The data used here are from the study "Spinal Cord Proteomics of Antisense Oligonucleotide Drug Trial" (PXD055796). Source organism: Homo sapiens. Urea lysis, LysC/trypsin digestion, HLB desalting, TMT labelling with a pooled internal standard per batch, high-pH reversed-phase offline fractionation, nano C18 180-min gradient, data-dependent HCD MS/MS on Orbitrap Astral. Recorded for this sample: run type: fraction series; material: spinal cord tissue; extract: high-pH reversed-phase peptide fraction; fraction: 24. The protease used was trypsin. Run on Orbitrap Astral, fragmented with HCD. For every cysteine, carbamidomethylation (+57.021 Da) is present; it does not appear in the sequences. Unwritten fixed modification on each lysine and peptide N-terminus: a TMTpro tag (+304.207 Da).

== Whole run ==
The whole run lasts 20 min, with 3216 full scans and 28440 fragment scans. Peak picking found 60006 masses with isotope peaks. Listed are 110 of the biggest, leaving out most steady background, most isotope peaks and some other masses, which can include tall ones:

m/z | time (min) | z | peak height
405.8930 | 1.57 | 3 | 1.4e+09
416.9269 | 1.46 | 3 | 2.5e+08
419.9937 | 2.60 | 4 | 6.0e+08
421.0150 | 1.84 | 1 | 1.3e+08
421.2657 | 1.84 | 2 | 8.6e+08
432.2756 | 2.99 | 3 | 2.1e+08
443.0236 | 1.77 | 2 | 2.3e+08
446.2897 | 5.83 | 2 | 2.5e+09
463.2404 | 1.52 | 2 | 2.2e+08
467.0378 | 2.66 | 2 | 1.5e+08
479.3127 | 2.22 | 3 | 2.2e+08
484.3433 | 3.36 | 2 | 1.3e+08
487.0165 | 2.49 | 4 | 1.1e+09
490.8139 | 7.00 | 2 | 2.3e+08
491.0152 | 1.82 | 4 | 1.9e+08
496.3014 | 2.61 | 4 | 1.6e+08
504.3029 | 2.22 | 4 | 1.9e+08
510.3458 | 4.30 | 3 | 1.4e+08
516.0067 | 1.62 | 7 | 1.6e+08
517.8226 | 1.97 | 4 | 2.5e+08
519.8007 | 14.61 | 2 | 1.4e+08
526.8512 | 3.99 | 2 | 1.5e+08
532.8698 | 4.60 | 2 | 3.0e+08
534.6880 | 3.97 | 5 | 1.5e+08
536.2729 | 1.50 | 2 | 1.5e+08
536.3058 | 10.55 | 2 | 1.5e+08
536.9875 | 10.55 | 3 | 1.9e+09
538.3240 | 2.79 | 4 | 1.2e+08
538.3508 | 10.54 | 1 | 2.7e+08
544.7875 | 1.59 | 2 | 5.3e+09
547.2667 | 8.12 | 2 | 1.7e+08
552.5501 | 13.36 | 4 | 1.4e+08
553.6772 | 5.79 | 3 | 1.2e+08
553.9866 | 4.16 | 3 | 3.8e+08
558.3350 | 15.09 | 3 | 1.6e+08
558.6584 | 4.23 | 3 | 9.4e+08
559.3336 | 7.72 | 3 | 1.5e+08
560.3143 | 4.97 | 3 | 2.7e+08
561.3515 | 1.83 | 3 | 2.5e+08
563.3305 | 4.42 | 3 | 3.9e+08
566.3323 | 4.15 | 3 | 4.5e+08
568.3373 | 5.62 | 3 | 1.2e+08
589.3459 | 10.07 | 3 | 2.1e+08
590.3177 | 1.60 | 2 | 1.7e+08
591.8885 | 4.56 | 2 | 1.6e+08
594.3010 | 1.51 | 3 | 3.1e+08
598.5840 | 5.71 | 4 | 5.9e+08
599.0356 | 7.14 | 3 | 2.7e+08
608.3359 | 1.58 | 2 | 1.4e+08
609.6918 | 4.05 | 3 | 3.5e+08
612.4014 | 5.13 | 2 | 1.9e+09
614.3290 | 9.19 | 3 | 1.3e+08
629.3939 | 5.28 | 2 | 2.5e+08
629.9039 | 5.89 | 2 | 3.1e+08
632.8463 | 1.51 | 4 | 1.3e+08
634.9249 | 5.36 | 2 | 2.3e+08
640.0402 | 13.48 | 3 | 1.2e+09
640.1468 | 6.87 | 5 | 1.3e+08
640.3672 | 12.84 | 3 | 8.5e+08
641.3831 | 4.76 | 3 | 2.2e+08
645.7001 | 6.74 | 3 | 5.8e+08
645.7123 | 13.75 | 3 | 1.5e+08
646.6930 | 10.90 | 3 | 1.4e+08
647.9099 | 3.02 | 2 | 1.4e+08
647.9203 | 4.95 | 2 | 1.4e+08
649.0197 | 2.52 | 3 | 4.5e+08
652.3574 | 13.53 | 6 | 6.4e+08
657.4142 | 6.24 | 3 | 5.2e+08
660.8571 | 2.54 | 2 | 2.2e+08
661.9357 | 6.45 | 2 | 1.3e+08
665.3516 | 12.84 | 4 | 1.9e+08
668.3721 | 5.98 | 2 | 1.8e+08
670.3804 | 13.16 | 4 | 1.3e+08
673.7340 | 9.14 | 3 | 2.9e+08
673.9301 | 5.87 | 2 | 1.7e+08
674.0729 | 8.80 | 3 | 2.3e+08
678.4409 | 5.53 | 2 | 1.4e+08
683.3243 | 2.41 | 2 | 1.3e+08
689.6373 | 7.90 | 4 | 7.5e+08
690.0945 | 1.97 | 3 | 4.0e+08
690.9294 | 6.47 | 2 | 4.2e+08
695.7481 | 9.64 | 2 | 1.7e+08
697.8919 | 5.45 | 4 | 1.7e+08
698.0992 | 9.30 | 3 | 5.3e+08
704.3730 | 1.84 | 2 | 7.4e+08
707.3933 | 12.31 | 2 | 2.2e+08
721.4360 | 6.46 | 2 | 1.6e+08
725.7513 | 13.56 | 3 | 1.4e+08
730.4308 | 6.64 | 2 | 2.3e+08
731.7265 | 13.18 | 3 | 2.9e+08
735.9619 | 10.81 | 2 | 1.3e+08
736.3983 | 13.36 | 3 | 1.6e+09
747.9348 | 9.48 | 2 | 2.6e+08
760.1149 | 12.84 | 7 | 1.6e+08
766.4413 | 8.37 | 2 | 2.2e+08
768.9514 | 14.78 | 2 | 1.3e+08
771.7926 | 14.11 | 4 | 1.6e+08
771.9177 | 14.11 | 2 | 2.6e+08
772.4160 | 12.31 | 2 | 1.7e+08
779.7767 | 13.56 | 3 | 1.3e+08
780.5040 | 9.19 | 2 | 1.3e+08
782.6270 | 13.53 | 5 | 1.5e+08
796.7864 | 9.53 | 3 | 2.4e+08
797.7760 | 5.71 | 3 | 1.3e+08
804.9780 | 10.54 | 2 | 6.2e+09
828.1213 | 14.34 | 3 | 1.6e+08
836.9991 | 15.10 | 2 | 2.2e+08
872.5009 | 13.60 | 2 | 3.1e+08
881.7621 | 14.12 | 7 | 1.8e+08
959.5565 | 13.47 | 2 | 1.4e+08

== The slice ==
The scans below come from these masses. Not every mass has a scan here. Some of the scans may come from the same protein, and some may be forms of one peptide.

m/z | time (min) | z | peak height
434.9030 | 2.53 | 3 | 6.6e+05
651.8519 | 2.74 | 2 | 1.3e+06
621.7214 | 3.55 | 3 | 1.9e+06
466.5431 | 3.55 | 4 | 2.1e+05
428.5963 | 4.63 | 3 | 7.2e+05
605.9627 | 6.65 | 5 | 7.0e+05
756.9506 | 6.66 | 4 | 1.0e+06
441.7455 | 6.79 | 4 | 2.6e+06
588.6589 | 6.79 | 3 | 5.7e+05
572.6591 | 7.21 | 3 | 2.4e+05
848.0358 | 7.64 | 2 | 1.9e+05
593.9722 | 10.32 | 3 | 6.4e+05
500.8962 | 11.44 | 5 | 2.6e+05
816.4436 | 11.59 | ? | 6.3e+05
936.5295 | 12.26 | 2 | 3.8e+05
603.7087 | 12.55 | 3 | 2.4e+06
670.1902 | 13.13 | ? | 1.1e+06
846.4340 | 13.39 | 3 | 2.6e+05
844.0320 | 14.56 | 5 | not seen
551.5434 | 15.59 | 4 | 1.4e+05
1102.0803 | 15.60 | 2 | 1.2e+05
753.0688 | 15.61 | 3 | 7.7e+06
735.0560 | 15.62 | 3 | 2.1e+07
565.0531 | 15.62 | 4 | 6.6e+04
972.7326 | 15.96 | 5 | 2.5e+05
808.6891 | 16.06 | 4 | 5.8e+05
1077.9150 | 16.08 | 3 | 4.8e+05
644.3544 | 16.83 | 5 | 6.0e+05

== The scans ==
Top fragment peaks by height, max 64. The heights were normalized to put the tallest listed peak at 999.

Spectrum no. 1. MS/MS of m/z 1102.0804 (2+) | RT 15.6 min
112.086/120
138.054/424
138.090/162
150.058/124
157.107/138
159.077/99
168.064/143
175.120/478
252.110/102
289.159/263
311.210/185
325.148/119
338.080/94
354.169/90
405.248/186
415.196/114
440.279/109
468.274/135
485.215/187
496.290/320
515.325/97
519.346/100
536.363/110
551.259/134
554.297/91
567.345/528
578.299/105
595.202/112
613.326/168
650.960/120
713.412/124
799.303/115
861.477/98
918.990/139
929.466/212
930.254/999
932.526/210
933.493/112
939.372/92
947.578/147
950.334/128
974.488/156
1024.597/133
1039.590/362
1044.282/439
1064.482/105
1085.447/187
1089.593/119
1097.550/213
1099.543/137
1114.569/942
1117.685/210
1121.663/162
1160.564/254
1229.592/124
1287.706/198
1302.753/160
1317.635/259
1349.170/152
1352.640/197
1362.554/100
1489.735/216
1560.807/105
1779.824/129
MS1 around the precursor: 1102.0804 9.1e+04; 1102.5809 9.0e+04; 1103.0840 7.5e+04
Fragment assignments:
175.120 → y_1
289.159 → y_2
515.325 → y_4
1114.569 → y_9
1229.592 → y_10
1489.735 → y_12
468.274 → b_1
567.345 → b_2
861.477 → b_4
1089.593 → b_6
157.107 → y_1-H2O
613.326 → y_5-NH3
1097.550 → y_9-NH3
440.279 → a_1
485.215 → internal-PCNL
112.086 → imm. R-NH3
ID: YVFFLDPCNLDLINR
Estimated probability: 99%
Close rivals: -

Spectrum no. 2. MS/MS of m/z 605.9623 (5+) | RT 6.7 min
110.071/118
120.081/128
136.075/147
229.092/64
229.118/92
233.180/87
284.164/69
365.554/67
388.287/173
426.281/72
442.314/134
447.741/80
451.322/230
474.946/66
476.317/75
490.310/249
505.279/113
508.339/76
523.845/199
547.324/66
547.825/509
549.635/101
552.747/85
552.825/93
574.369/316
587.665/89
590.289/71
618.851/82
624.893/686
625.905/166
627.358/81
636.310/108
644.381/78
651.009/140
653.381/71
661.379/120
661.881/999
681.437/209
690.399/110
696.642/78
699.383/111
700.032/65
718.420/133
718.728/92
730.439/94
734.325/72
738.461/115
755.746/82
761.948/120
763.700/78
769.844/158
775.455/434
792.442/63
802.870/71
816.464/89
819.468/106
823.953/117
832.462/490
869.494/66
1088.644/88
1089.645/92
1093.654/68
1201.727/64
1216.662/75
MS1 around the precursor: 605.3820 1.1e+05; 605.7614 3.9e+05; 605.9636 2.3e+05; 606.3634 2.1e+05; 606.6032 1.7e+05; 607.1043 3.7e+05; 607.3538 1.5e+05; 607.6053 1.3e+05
Fragment assignments:
451.322 → y_1
442.314 → y_2++
523.845 → y_3++
574.369 → y_4++
624.893 → y_5++
681.437 → y_6++
738.461 → y_7++
644.381 → y_11+++
426.281 → b_2++
490.310 → b_3++
547.825 → b_4++
661.881 → b_6++
718.420 → b_7++
775.455 → b_8++
832.462 → b_9++
823.953 → b_9-NH3++
229.092 → internal-NN
229.118 → internal-DL
136.075 → imm. Y
ID: NKQDLDINNITTYKK with an M+1 precursor
Estimated probability: 99%
Close rivals: -

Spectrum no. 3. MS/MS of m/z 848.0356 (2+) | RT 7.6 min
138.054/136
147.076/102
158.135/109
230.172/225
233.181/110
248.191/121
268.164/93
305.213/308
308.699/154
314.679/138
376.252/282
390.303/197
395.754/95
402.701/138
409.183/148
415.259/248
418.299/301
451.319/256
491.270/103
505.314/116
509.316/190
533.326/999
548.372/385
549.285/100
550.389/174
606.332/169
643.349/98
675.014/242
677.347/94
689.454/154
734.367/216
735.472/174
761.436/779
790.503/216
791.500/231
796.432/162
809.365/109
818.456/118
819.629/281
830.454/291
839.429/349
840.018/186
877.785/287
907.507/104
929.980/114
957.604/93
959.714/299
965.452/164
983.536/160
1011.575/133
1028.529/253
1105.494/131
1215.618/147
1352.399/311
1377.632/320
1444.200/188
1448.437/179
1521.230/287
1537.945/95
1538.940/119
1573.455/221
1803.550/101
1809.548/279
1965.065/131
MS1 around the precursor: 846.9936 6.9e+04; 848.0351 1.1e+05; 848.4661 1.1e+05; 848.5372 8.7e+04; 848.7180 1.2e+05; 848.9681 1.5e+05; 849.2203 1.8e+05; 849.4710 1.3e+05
Fragment assignments:
451.319 → y_1
550.389 → y_2
376.252 → b_1
689.454 → b_4
790.503 → b_5
305.213 → intact tag
ID: ALTVTGVAQVK
Estimated probability: 80%
Close rivals: none of these, probability 20%

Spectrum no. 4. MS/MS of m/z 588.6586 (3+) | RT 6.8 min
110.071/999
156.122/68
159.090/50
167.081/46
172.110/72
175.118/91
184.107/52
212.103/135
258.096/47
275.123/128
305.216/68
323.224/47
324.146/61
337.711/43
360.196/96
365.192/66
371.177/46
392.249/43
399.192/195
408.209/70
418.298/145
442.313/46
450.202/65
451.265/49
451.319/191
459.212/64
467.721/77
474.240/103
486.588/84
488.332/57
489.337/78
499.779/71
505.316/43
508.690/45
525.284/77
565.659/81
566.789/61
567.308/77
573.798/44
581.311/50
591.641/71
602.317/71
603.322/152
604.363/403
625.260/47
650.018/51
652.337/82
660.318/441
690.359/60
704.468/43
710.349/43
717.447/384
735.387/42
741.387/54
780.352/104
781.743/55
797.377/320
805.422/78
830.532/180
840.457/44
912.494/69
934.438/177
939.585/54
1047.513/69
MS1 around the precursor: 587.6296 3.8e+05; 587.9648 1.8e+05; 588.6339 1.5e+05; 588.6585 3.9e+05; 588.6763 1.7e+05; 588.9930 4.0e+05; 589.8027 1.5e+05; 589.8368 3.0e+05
Fragment assignments:
175.118 → y_1
360.196 → y_3
474.240 → y_4
660.318 → y_5
797.377 → y_6
399.192 → y_6++
934.438 → y_7
467.721 → y_7++
1047.513 → y_8
418.298 → b_1
489.337 → b_2
604.363 → b_3
717.447 → b_4
830.532 → b_5
780.352 → y_6-NH3
459.212 → y_7-NH3++
275.123 → internal-HH
324.146 → internal-HW
110.071 → imm. H
159.090 → imm. W
ID: LADIIHHWNANR
Estimated probability: 99%
Close rivals: -

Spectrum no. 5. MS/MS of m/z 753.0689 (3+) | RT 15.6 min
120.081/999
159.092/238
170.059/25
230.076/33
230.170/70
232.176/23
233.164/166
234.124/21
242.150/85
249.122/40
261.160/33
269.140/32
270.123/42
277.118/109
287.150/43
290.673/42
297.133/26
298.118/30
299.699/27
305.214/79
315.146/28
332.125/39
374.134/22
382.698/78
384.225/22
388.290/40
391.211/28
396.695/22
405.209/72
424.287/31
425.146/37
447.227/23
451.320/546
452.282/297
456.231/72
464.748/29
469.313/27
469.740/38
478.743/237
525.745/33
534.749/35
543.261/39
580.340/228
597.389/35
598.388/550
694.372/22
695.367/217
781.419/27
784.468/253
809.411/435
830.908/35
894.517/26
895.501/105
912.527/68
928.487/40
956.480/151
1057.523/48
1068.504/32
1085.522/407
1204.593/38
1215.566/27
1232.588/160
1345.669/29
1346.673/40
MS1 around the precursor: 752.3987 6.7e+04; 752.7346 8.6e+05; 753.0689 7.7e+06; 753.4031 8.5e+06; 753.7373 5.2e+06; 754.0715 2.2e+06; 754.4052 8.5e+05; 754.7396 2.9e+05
Fragment assignments:
451.320 → y_1
598.388 → y_2
299.699 → y_2++
784.468 → y_3
912.527 → y_4
452.282 → b_1
580.340 → b_2
695.367 → b_3
809.411 → b_4
956.480 → b_5
1085.522 → b_6
1232.588 → b_7
1345.669 → b_8
384.225 → y_3-NH3++
894.517 → y_4-H2O
895.501 → y_4-NH3
1068.504 → b_6-NH3
1215.566 → b_7-NH3
424.287 → a_1
781.419 → a_4
928.487 → a_5
1057.523 → a_6
1204.593 → a_7
230.076 → internal-DN
233.164 → internal-FI-CO
242.150 → internal-IQ
249.122 → internal-FE-CO
261.160 → internal-FI
277.118 → internal-FE
287.150 → internal-QW-CO
315.146 → internal-QW
120.081 → imm. F
159.092 → imm. W
305.214 → intact tag
1346.673 → b_8 isotope
ID: FQDNFEFIQWFK
Estimated probability: 99%
Close rivals: -

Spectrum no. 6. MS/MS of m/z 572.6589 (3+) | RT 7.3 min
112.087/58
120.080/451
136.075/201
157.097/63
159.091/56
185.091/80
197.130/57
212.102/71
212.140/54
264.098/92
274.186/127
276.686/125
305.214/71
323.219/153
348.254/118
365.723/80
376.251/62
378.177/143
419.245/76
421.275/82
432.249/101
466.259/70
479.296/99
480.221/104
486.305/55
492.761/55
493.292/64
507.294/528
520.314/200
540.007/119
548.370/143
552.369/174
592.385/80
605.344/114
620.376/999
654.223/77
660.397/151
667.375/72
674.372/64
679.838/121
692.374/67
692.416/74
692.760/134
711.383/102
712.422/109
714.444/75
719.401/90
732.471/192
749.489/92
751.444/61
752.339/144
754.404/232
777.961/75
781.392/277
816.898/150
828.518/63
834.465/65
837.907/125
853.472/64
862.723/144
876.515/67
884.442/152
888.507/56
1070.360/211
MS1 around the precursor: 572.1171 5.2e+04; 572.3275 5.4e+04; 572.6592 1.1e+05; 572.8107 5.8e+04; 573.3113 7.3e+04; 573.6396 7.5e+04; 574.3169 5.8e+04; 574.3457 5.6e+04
Fragment assignments:
548.370 → y_2
732.471 → y_4
432.249 → y_5++
520.314 → b_2
667.375 → b_3
754.404 → b_4
853.472 → b_5
714.444 → y_4-H2O
120.080 → imm. F
305.214 → intact tag
ID: NTFSVMPSPK
Estimated probability: 98%
Close rivals: -

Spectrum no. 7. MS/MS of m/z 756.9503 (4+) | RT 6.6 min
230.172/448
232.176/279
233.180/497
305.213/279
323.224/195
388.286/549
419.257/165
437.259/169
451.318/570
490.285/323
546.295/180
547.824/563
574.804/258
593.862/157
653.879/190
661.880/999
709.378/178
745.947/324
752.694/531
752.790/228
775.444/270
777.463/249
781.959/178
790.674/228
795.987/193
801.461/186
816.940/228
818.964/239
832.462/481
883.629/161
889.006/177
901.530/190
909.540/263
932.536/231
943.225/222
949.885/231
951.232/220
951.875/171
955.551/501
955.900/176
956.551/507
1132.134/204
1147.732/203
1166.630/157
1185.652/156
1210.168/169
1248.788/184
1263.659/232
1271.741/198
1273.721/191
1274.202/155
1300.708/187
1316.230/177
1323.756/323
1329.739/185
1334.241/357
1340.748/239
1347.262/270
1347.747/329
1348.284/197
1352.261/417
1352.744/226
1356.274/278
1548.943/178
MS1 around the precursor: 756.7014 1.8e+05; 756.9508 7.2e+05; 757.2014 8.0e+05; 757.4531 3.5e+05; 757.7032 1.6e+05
Fragment assignments:
451.318 → y_1
883.629 → y_2
1147.732 → y_4
1248.788 → y_5
909.540 → y_10++
419.257 → b_1
547.824 → b_4++
661.880 → b_6++
775.444 → b_8++
832.462 → b_9++
889.006 → b_10++
752.694 → parent-NH3++++
305.213 → intact tag
ID: NKQDLDINNITTYKK
Estimated probability: 99%
Close rivals: -

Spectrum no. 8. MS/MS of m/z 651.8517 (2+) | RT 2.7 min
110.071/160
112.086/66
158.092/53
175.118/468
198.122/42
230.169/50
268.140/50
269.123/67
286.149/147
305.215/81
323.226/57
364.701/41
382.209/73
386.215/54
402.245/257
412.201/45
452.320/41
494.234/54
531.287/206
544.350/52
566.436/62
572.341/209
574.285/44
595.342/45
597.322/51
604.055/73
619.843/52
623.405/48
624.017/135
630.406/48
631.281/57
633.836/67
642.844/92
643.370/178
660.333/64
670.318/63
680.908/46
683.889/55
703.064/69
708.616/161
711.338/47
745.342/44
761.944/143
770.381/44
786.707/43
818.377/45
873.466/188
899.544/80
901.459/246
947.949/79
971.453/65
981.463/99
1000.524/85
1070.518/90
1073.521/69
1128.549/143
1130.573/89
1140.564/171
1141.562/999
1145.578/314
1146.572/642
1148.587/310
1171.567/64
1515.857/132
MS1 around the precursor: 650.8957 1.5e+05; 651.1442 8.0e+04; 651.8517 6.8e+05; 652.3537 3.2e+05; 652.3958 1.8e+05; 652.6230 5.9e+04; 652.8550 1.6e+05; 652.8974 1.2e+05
Fragment assignments:
175.118 → y_1
402.245 → y_3
531.287 → y_4
660.333 → y_5
572.341 → b_3
643.370 → b_4
901.459 → b_6
1000.524 → b_7
158.092 → y_1-NH3
286.149 → y_2-NH3
873.466 → a_6
642.844 → parent-H2O++
112.086 → imm. R-NH3
305.215 → intact tag
ID: D(-h2o)GLAEEVQR
Estimated probability: 80%
Close rivals: none of these, probability 20%

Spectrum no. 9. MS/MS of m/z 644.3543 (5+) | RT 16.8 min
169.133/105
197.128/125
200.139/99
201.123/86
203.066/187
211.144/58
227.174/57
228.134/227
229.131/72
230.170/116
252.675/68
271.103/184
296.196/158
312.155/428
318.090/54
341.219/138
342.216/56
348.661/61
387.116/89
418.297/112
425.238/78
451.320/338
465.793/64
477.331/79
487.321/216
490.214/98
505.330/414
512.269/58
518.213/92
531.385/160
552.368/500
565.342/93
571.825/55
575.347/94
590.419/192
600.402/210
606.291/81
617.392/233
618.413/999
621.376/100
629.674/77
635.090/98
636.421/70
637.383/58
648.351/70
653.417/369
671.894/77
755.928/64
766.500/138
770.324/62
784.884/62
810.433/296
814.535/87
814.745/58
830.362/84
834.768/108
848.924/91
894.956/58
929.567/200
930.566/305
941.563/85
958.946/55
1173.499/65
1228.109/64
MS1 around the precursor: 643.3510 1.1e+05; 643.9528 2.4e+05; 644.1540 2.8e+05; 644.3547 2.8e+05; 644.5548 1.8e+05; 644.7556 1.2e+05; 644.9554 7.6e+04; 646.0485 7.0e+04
Fragment assignments:
451.320 → y_1
552.368 → y_2
653.417 → y_3
766.500 → y_4
418.297 → b_1
505.330 → b_2
618.413 → b_3
814.535 → b_5
929.567 → b_6
575.347 → y_8-H2O++
487.321 → b_2-H2O
600.402 → b_3-H2O
477.331 → a_2
590.419 → a_3
169.133 → internal-PV-CO
197.128 → internal-PV
200.139 → internal-LN-CO
201.123 → internal-SI
203.066 → internal-SD
211.144 → internal-IP
227.174 → internal-II
228.134 → internal-LN
312.155 → internal-PVD
341.219 → internal-LNI
425.238 → internal-IPVD
490.214 → internal-MMLN
512.269 → internal-PVDIS
930.566 → b_6 isotope
ID: ISIPVDISDSDMMLNIINSSITTK with an M+2 precursor
Estimated probability: 90%
Close rivals: -

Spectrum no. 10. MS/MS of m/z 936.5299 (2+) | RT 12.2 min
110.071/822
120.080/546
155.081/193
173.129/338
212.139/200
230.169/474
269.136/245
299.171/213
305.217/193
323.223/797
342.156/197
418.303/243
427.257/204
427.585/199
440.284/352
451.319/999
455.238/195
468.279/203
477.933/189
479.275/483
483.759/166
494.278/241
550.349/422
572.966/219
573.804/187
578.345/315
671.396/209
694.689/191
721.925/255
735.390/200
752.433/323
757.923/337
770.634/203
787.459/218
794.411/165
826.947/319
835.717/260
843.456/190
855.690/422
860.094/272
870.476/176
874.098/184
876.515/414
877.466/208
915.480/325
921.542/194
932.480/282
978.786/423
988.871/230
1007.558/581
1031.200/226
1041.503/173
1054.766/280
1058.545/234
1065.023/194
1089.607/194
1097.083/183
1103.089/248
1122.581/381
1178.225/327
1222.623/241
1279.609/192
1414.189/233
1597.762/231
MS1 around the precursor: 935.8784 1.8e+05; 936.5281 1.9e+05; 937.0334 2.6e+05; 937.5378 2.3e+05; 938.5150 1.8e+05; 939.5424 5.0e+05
Fragment assignments:
451.319 → y_1
752.433 → y_3
479.275 → b_2
578.345 → b_3
876.515 → b_6
1007.558 → b_7
735.390 → y_3-NH3
787.459 → b_5-H2O
550.349 → a_3
299.171 → internal-INA
305.217 → intact tag
ID: SSVINAMLWDK
Estimated probability: 98%
Close rivals: -

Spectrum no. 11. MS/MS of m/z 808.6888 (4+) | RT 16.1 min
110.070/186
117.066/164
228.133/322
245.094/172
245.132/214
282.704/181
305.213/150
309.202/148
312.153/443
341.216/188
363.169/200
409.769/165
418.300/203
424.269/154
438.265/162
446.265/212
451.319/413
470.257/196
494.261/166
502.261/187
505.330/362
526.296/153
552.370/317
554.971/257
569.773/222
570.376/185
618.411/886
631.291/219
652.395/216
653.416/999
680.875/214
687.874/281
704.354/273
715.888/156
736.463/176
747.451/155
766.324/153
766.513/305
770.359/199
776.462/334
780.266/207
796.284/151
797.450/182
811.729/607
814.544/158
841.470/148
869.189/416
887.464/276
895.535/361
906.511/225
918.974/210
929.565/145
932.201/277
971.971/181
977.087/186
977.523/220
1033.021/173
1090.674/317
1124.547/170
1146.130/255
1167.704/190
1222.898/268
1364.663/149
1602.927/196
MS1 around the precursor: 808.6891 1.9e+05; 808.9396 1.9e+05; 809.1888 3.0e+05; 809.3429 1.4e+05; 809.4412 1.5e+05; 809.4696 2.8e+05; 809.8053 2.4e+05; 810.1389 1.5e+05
Fragment assignments:
451.319 → y_1
552.370 → y_2
653.416 → y_3
766.513 → y_4
1167.704 → y_8
418.300 → b_1
505.330 → b_2
618.411 → b_3
814.544 → b_5
929.565 → b_6
305.213 → intact tag
ID: ISIPVDISDSDMM(ox)LNIINSSITTK
Estimated probability: 45%
Close rivals: ISIPVDISDSDM(ox)MLNIINSSITTK, probability 45%
Positional isomers that this scan does not fully resolve.

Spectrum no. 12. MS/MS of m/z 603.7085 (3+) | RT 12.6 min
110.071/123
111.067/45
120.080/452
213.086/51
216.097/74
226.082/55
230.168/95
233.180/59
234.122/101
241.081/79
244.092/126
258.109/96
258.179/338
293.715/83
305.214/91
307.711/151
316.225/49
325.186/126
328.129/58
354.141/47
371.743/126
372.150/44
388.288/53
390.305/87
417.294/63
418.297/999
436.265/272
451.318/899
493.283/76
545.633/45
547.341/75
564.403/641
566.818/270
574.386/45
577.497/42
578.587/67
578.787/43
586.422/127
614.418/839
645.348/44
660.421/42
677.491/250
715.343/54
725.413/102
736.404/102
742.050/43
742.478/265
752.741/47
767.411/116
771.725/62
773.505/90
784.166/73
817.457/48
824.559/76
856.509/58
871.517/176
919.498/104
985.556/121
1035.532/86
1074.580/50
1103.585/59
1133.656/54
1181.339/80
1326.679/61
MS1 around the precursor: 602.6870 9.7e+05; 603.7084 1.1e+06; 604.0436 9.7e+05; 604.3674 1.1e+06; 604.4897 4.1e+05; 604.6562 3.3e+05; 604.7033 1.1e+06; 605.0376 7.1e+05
Fragment assignments:
451.318 → y_1
564.403 → y_2
677.491 → y_3
824.559 → y_4
418.297 → b_1
614.418 → b_3
742.478 → b_4
871.517 → b_5
985.556 → b_6
390.305 → a_1
586.422 → a_3
216.097 → internal-EN-CO
226.082 → internal-EN-H2O
244.092 → internal-EN
258.109 → internal-QE
325.186 → internal-PVQ
354.141 → internal-QEN-H2O
372.150 → internal-QEN
715.343 → internal-PVQENF
120.080 → imm. F
305.214 → intact tag
ID: LPVQENFLLK
Estimated probability: 99%
Close rivals: -

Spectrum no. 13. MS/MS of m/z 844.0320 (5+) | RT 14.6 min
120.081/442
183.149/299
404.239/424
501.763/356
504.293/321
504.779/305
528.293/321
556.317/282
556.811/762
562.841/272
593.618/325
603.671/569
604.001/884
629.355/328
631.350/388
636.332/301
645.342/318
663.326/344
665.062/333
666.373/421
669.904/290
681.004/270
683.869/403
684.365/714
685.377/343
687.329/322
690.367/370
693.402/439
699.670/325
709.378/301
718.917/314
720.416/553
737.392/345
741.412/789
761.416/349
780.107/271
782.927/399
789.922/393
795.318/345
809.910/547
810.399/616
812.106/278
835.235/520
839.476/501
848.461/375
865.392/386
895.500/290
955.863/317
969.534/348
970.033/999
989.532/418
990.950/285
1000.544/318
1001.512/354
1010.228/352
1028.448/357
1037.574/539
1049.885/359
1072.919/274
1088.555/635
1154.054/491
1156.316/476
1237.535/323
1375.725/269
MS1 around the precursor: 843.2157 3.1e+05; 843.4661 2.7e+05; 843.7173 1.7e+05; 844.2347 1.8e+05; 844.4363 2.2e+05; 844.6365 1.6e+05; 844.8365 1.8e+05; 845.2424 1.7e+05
Fragment assignments:
663.326 → y_6
1001.512 → y_9
1088.555 → y_10
556.317 → b_7++
684.365 → b_9++
848.461 → b_12++
969.534 → b_14++
782.927 → b_11-NH3++
120.081 → imm. F
ID: QTIAHQQQQLTNLQ(deam)MAAVTMGFGDPLSPLQSMAAQR
Estimated probability: 20%
Close rivals: QTIAHQQQQLTNLQMAAVTMGFGDPLSPLQSMAAQR with an M+1 precursor, probability 20%; QTIAHQQQQLTN(deam)LQMAAVTMGFGDPLSPLQSMAAQR, probability 10%; none of these, probability 50%
Deamidation and a 13C precursor both add about 1 Da.

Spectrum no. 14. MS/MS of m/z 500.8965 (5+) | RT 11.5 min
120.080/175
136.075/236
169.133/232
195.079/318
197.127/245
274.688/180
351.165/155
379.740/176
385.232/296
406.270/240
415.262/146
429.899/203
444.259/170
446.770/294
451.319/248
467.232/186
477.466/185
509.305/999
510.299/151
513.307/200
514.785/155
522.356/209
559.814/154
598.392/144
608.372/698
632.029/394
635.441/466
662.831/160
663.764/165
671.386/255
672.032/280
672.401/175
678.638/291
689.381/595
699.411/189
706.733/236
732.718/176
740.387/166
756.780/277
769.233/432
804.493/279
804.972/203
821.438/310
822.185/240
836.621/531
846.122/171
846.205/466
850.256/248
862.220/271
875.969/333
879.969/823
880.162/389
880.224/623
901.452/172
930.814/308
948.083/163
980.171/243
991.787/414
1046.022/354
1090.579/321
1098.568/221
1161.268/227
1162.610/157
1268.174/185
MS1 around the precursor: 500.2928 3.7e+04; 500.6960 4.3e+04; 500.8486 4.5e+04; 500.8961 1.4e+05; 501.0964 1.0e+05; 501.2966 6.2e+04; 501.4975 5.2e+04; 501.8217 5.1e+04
Fragment assignments:
451.319 → y_1
522.356 → y_2
635.441 → y_3
415.262 → y_5++
699.411 → y_11++
509.305 → b_2
608.372 → b_3
804.493 → b_5
513.307 → y_7-NH3++
120.080 → imm. F
ID: FGVPVIADGGIQNVGHIAK
Estimated probability: 90%
Close rivals: -

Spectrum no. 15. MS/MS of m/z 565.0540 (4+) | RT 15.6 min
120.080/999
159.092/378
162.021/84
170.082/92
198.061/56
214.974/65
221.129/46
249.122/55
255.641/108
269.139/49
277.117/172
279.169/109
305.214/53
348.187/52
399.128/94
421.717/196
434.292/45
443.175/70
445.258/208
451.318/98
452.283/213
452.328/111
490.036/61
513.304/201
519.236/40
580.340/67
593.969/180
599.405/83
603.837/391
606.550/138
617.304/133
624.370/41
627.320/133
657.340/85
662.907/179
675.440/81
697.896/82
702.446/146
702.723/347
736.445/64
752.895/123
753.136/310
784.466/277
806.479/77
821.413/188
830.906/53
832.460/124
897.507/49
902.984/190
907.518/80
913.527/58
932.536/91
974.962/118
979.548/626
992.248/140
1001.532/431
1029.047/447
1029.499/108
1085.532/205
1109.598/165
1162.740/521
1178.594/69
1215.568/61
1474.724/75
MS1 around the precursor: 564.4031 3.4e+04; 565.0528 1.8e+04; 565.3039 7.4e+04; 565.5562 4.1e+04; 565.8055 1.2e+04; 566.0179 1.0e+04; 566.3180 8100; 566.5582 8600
The same neutral mass as scan 5, at another charge and at about the same time. Recurring here: scan 5's b_1, b_2, b_6, y_1 and y_3.
Fragment assignments:
451.318 → y_1
784.466 → y_3
513.304 → y_5++
452.283 → b_1
580.340 → b_2
1085.532 → b_6
434.292 → y_1-NH3
1215.568 → b_7-NH3
120.080 → imm. F
159.092 → imm. W
305.214 → intact tag
ID: FQDNFEFIQWFK
Estimated probability: 98%
Close rivals: -

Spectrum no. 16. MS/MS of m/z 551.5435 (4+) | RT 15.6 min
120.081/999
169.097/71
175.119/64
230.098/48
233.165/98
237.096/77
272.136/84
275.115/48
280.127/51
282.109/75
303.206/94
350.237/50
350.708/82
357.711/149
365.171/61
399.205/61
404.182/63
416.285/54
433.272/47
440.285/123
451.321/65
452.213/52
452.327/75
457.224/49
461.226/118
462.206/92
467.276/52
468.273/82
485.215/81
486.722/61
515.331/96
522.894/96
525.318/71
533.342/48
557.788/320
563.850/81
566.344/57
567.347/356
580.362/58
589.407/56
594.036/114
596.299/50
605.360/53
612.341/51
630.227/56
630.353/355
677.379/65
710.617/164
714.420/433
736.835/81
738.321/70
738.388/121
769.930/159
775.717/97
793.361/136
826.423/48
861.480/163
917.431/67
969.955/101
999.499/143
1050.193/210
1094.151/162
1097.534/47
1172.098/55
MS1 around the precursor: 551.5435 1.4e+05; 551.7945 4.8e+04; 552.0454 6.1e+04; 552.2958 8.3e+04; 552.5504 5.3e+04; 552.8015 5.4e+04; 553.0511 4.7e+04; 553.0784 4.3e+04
The same neutral mass as scan 1, in a different charge state and at about the same time. Shared peaks include that scan's b_1, b_2, b_4, y_1 and y_4.
Fragment assignments:
175.119 → y_1
515.331 → y_4
630.353 → y_5
557.788 → y_9++
468.273 → b_1
567.347 → b_2
714.420 → b_3
861.480 → b_4
272.136 → y_2-NH3
612.341 → y_5-H2O
999.499 → y_8-H2O
1097.534 → y_9-NH3
440.285 → a_1
485.215 → internal-PCNL
120.081 → imm. F
ID: YVFFLDPCNLDLINR
Estimated probability: 99%
Close rivals: -

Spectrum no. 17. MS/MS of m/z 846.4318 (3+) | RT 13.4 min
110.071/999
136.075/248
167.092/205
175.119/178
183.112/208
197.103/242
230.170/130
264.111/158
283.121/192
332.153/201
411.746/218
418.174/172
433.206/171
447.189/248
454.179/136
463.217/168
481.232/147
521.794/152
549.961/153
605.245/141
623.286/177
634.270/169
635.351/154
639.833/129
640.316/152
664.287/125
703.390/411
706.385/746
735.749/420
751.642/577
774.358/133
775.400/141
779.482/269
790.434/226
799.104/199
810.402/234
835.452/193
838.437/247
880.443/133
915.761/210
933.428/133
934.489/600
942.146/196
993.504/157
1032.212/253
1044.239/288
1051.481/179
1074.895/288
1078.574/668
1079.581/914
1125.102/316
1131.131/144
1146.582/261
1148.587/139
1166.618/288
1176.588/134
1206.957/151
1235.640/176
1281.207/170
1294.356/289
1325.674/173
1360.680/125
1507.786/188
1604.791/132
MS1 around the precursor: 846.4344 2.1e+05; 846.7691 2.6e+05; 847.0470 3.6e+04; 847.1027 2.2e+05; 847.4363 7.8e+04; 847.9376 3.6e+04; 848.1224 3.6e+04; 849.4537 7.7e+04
Fragment assignments:
175.119 → y_1
1078.574 → y_9
635.351 → b_3
706.385 → b_4
934.489 → b_6
1235.640 → b_9
1148.587 → y_10-NH3
110.071 → imm. H
136.075 → imm. Y
ID: SGWAIDPFGHSPTMAYLLNR
Estimated probability: 90%
Close rivals: -

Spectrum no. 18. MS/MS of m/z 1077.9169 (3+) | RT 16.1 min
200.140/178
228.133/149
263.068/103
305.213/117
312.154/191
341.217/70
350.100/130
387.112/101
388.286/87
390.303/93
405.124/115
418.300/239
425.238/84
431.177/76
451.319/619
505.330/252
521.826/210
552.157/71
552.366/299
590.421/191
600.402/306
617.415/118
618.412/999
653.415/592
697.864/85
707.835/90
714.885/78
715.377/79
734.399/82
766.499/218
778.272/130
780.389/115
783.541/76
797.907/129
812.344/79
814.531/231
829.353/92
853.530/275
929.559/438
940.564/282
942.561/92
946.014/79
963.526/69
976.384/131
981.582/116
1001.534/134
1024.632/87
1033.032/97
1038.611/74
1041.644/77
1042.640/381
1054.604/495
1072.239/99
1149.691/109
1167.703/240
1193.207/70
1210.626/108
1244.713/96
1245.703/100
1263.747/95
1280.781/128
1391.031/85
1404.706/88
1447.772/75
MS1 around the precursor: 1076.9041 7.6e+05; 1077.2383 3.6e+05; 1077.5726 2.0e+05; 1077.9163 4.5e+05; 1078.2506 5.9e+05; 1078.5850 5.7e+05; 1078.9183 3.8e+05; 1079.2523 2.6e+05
Fragment assignments:
451.319 → y_1
552.366 → y_2
653.415 → y_3
766.499 → y_4
853.530 → y_5
940.564 → y_6
1054.604 → y_7
1167.703 → y_8
1280.781 → y_9
418.300 → b_1
505.330 → b_2
618.412 → b_3
814.531 → b_5
929.559 → b_6
1042.640 → b_7
1244.713 → b_9
1149.691 → y_8-H2O
1263.747 → y_9-NH3
600.402 → b_3-H2O
1024.632 → b_7-H2O
390.303 → a_1
590.421 → a_3
1072.239 → parent-NH3+++
200.140 → internal-LN-CO
228.133 → internal-LN
312.154 → internal-PVD
341.217 → internal-LNI
405.124 → internal-SDSD
425.238 → internal-IPVD
431.177 → internal-DISD
305.213 → intact tag
ID: ISIPVDISDSDMM(ox)LNIINSSITTK
Estimated probability: 50%
Close rivals: ISIPVDISDSDM(ox)MLNIINSSITTK, probability 50%
Positional isomers that this scan does not fully resolve.

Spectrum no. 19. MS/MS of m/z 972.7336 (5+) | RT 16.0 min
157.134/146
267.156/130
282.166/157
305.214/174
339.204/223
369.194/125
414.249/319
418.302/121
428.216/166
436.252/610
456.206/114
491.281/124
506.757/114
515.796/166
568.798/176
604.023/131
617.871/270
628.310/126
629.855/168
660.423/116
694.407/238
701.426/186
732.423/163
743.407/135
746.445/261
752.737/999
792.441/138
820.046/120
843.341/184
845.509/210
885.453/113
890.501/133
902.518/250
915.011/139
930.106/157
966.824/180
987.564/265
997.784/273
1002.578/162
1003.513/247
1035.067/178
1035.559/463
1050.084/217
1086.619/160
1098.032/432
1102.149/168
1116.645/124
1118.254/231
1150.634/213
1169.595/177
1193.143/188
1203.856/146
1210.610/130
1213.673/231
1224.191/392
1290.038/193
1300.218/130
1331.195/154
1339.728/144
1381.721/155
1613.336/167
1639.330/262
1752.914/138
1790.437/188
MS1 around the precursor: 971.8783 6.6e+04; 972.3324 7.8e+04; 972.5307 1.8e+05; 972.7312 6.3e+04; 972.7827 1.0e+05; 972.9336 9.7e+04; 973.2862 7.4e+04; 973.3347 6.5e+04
Fragment assignments:
694.407 → y_4
506.757 → y_7++
1210.610 → y_9
1035.067 → y_14++
491.281 → b_2
732.423 → b_4
845.509 → b_5
902.518 → b_6
305.214 → intact tag
1035.559 → y_14++ isotope
ID: GEQLLGAGEVFAIGPLQLYAVTEQLQQGKPTCASGDAK with an M+2 precursor
Estimated probability: 60%
Close rivals: none of these, probability 40%

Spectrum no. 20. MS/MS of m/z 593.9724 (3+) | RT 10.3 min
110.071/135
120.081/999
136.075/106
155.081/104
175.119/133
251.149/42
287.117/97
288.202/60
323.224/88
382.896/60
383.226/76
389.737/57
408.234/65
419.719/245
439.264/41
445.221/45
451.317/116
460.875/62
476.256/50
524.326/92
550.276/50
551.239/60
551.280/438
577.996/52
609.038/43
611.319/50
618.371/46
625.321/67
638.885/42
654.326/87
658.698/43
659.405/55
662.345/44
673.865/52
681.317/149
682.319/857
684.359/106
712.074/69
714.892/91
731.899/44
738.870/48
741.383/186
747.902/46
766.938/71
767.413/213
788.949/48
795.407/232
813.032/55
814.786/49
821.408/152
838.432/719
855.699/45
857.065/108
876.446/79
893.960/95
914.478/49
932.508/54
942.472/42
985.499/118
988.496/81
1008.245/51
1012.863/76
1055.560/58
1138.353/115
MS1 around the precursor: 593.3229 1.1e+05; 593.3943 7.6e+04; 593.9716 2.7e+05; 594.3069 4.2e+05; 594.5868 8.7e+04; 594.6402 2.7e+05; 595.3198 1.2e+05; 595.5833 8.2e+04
Fragment assignments:
175.119 → y_1
288.202 → y_2
524.326 → y_4
684.359 → y_5
741.383 → y_6
838.432 → y_7
419.719 → y_7++
985.499 → y_8
551.280 → b_2
682.319 → b_3
795.407 → b_4
942.472 → b_5
408.234 → y_3-NH3
821.408 → y_7-NH3
654.326 → a_3
767.413 → a_4
914.478 → a_5
155.081 → internal-PG
251.149 → internal-HL
551.239 → internal-PGCVH
110.071 → imm. H
120.081 → imm. F
ID: MDMLFPGCVHLR
Estimated probability: 99%
Close rivals: -

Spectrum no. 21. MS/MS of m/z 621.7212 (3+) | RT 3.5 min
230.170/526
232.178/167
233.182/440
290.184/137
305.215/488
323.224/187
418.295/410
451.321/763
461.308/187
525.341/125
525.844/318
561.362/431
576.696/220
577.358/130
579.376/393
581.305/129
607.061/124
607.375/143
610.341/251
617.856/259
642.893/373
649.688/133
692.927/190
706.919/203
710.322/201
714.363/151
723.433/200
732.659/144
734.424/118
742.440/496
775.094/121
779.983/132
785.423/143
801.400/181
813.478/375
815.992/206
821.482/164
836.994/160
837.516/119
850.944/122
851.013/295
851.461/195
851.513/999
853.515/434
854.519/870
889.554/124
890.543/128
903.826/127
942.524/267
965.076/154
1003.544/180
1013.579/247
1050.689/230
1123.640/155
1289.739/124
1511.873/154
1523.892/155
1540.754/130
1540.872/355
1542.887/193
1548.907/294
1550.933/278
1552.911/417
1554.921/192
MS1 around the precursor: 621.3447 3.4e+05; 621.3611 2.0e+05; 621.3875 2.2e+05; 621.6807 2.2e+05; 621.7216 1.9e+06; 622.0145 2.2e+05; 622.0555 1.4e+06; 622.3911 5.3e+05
Fragment assignments:
451.321 → y_1
579.376 → y_2
742.440 → y_3
813.478 → y_4
942.524 → y_5
723.433 → y_7++
418.295 → b_1
1050.689 → b_4
525.844 → b_4++
561.362 → b_5++
642.893 → b_6++
706.919 → b_7++
305.215 → intact tag
ID: LKAEAYQK
Estimated probability: 99%
Close rivals: -

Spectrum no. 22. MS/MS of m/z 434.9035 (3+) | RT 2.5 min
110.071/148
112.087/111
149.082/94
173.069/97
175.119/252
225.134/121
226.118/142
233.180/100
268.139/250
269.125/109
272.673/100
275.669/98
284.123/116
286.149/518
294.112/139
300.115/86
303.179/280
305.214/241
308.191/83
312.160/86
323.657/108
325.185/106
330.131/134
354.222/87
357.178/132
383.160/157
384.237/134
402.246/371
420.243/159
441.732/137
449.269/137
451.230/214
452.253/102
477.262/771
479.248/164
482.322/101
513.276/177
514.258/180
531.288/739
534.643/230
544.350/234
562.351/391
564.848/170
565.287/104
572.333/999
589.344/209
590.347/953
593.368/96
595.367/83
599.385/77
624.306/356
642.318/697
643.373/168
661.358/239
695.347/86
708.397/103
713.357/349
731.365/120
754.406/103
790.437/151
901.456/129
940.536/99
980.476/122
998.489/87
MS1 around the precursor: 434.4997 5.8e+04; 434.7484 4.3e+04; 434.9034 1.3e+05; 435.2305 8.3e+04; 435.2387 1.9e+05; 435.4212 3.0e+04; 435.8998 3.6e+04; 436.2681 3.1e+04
Fragment assignments:
175.119 → y_1
303.179 → y_2
402.246 → y_3
531.288 → y_4
642.318 → y_5
713.357 → y_6
357.178 → y_6++
420.243 → b_1
477.262 → b_2
590.347 → b_3
901.456 → b_6
286.149 → y_2-NH3
384.237 → y_3-H2O
513.276 → y_4-H2O
514.258 → y_4-NH3
624.306 → y_5-H2O
695.347 → y_6-H2O
572.333 → b_3-H2O
643.373 → b_4-H2O
754.406 → b_5-H2O
449.269 → a_2
562.351 → a_3
112.087 → imm. R-NH3
305.214 → intact tag
ID: DGLAE(-h2o)EVQR
Estimated probability: 85%
Close rivals: none of these, probability 15%

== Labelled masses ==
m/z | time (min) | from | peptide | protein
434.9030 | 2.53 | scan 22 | DGLAE(-h2o)EVQR | INA
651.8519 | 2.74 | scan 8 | D(-h2o)GLAEEVQR (uncertain) | INA, if the peptide is right
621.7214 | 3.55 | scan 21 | LKAEAYQK | FLOT2
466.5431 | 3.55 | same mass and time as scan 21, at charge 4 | LKAEAYQK | FLOT2
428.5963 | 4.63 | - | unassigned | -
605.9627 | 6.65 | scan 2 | NKQDLDINNITTYKK with an M+1 precursor | CALB1
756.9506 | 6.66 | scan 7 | NKQDLDINNITTYKK | CALB1
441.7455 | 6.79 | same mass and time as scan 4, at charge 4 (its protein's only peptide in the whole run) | LADIIHHWNANR | AFDN (rests on one peptide)
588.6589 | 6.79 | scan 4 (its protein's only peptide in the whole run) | LADIIHHWNANR | AFDN (rests on one peptide)
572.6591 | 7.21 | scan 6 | NTFSVMPSPK | TUBB2A (or a close relative)
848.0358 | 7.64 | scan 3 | ALTVTGVAQVK (uncertain) | FLOT2, if the peptide is right
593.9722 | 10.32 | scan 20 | MDMLFPGCVHLR | MAPRE3
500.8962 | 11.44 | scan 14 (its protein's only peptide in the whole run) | FGVPVIADGGIQNVGHIAK | IMPDH2 (rests on one peptide)
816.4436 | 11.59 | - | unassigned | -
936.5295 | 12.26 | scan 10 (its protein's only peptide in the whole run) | SSVINAMLWDK | MFN1 (rests on one peptide)
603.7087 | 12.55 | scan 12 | LPVQENFLLK | CALB1 (or a close relative)
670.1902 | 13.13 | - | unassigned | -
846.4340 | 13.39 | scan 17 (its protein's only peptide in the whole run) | SGWAIDPFGHSPTMAYLLNR | MAN2A1 (rests on one peptide)
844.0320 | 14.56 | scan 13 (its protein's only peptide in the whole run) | QTIAHQQQQLTNLQ(deam)MAAVTMGFGDPLSPLQSMAAQR (only a guess) | PUF60, if the peptide is right (rests on one peptide)
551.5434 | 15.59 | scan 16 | YVFFLDPCNLDLINR | SLC44A1
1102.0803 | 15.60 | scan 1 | YVFFLDPCNLDLINR | SLC44A1
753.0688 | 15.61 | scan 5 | FQDNFEFIQWFK | MAPRE3
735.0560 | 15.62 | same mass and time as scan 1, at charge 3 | YVFFLDPCNLDLINR | SLC44A1
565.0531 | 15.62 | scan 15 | FQDNFEFIQWFK | MAPRE3
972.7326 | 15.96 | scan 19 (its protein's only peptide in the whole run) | GEQLLGAGEVFAIGPLQLYAVTEQLQQGKPTCASGDAK with an M+2 precursor (uncertain) | NISCH, if the peptide is right (rests on one peptide)
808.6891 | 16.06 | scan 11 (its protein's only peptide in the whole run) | ISIPVDISDSDMM(ox)LNIINSSITTK (site uncertain) | CCT3 (rests on one peptide)
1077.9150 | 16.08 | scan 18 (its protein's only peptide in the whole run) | ISIPVDISDSDMM(ox)LNIINSSITTK (site uncertain) | CCT3 (rests on one peptide)
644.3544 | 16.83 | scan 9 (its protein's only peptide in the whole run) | ISIPVDISDSDMMLNIINSSITTK with an M+2 precursor | CCT3 (rests on one peptide)

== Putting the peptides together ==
- Scans 2, 7 and 12: 2 peptides of Calbindin (CALB1, P05937). These scans cover residues 171-180 and 222-236 of its 261 residues. 1 of the peptides could also come from a close relative.
- Scans 5, 15 and 20: 2 peptides of Microtubule-associated protein RP/EB family member 3 (MAPRE3, Q9UPY8). These scans cover residues 48-59 and 101-112 of its 281 residues.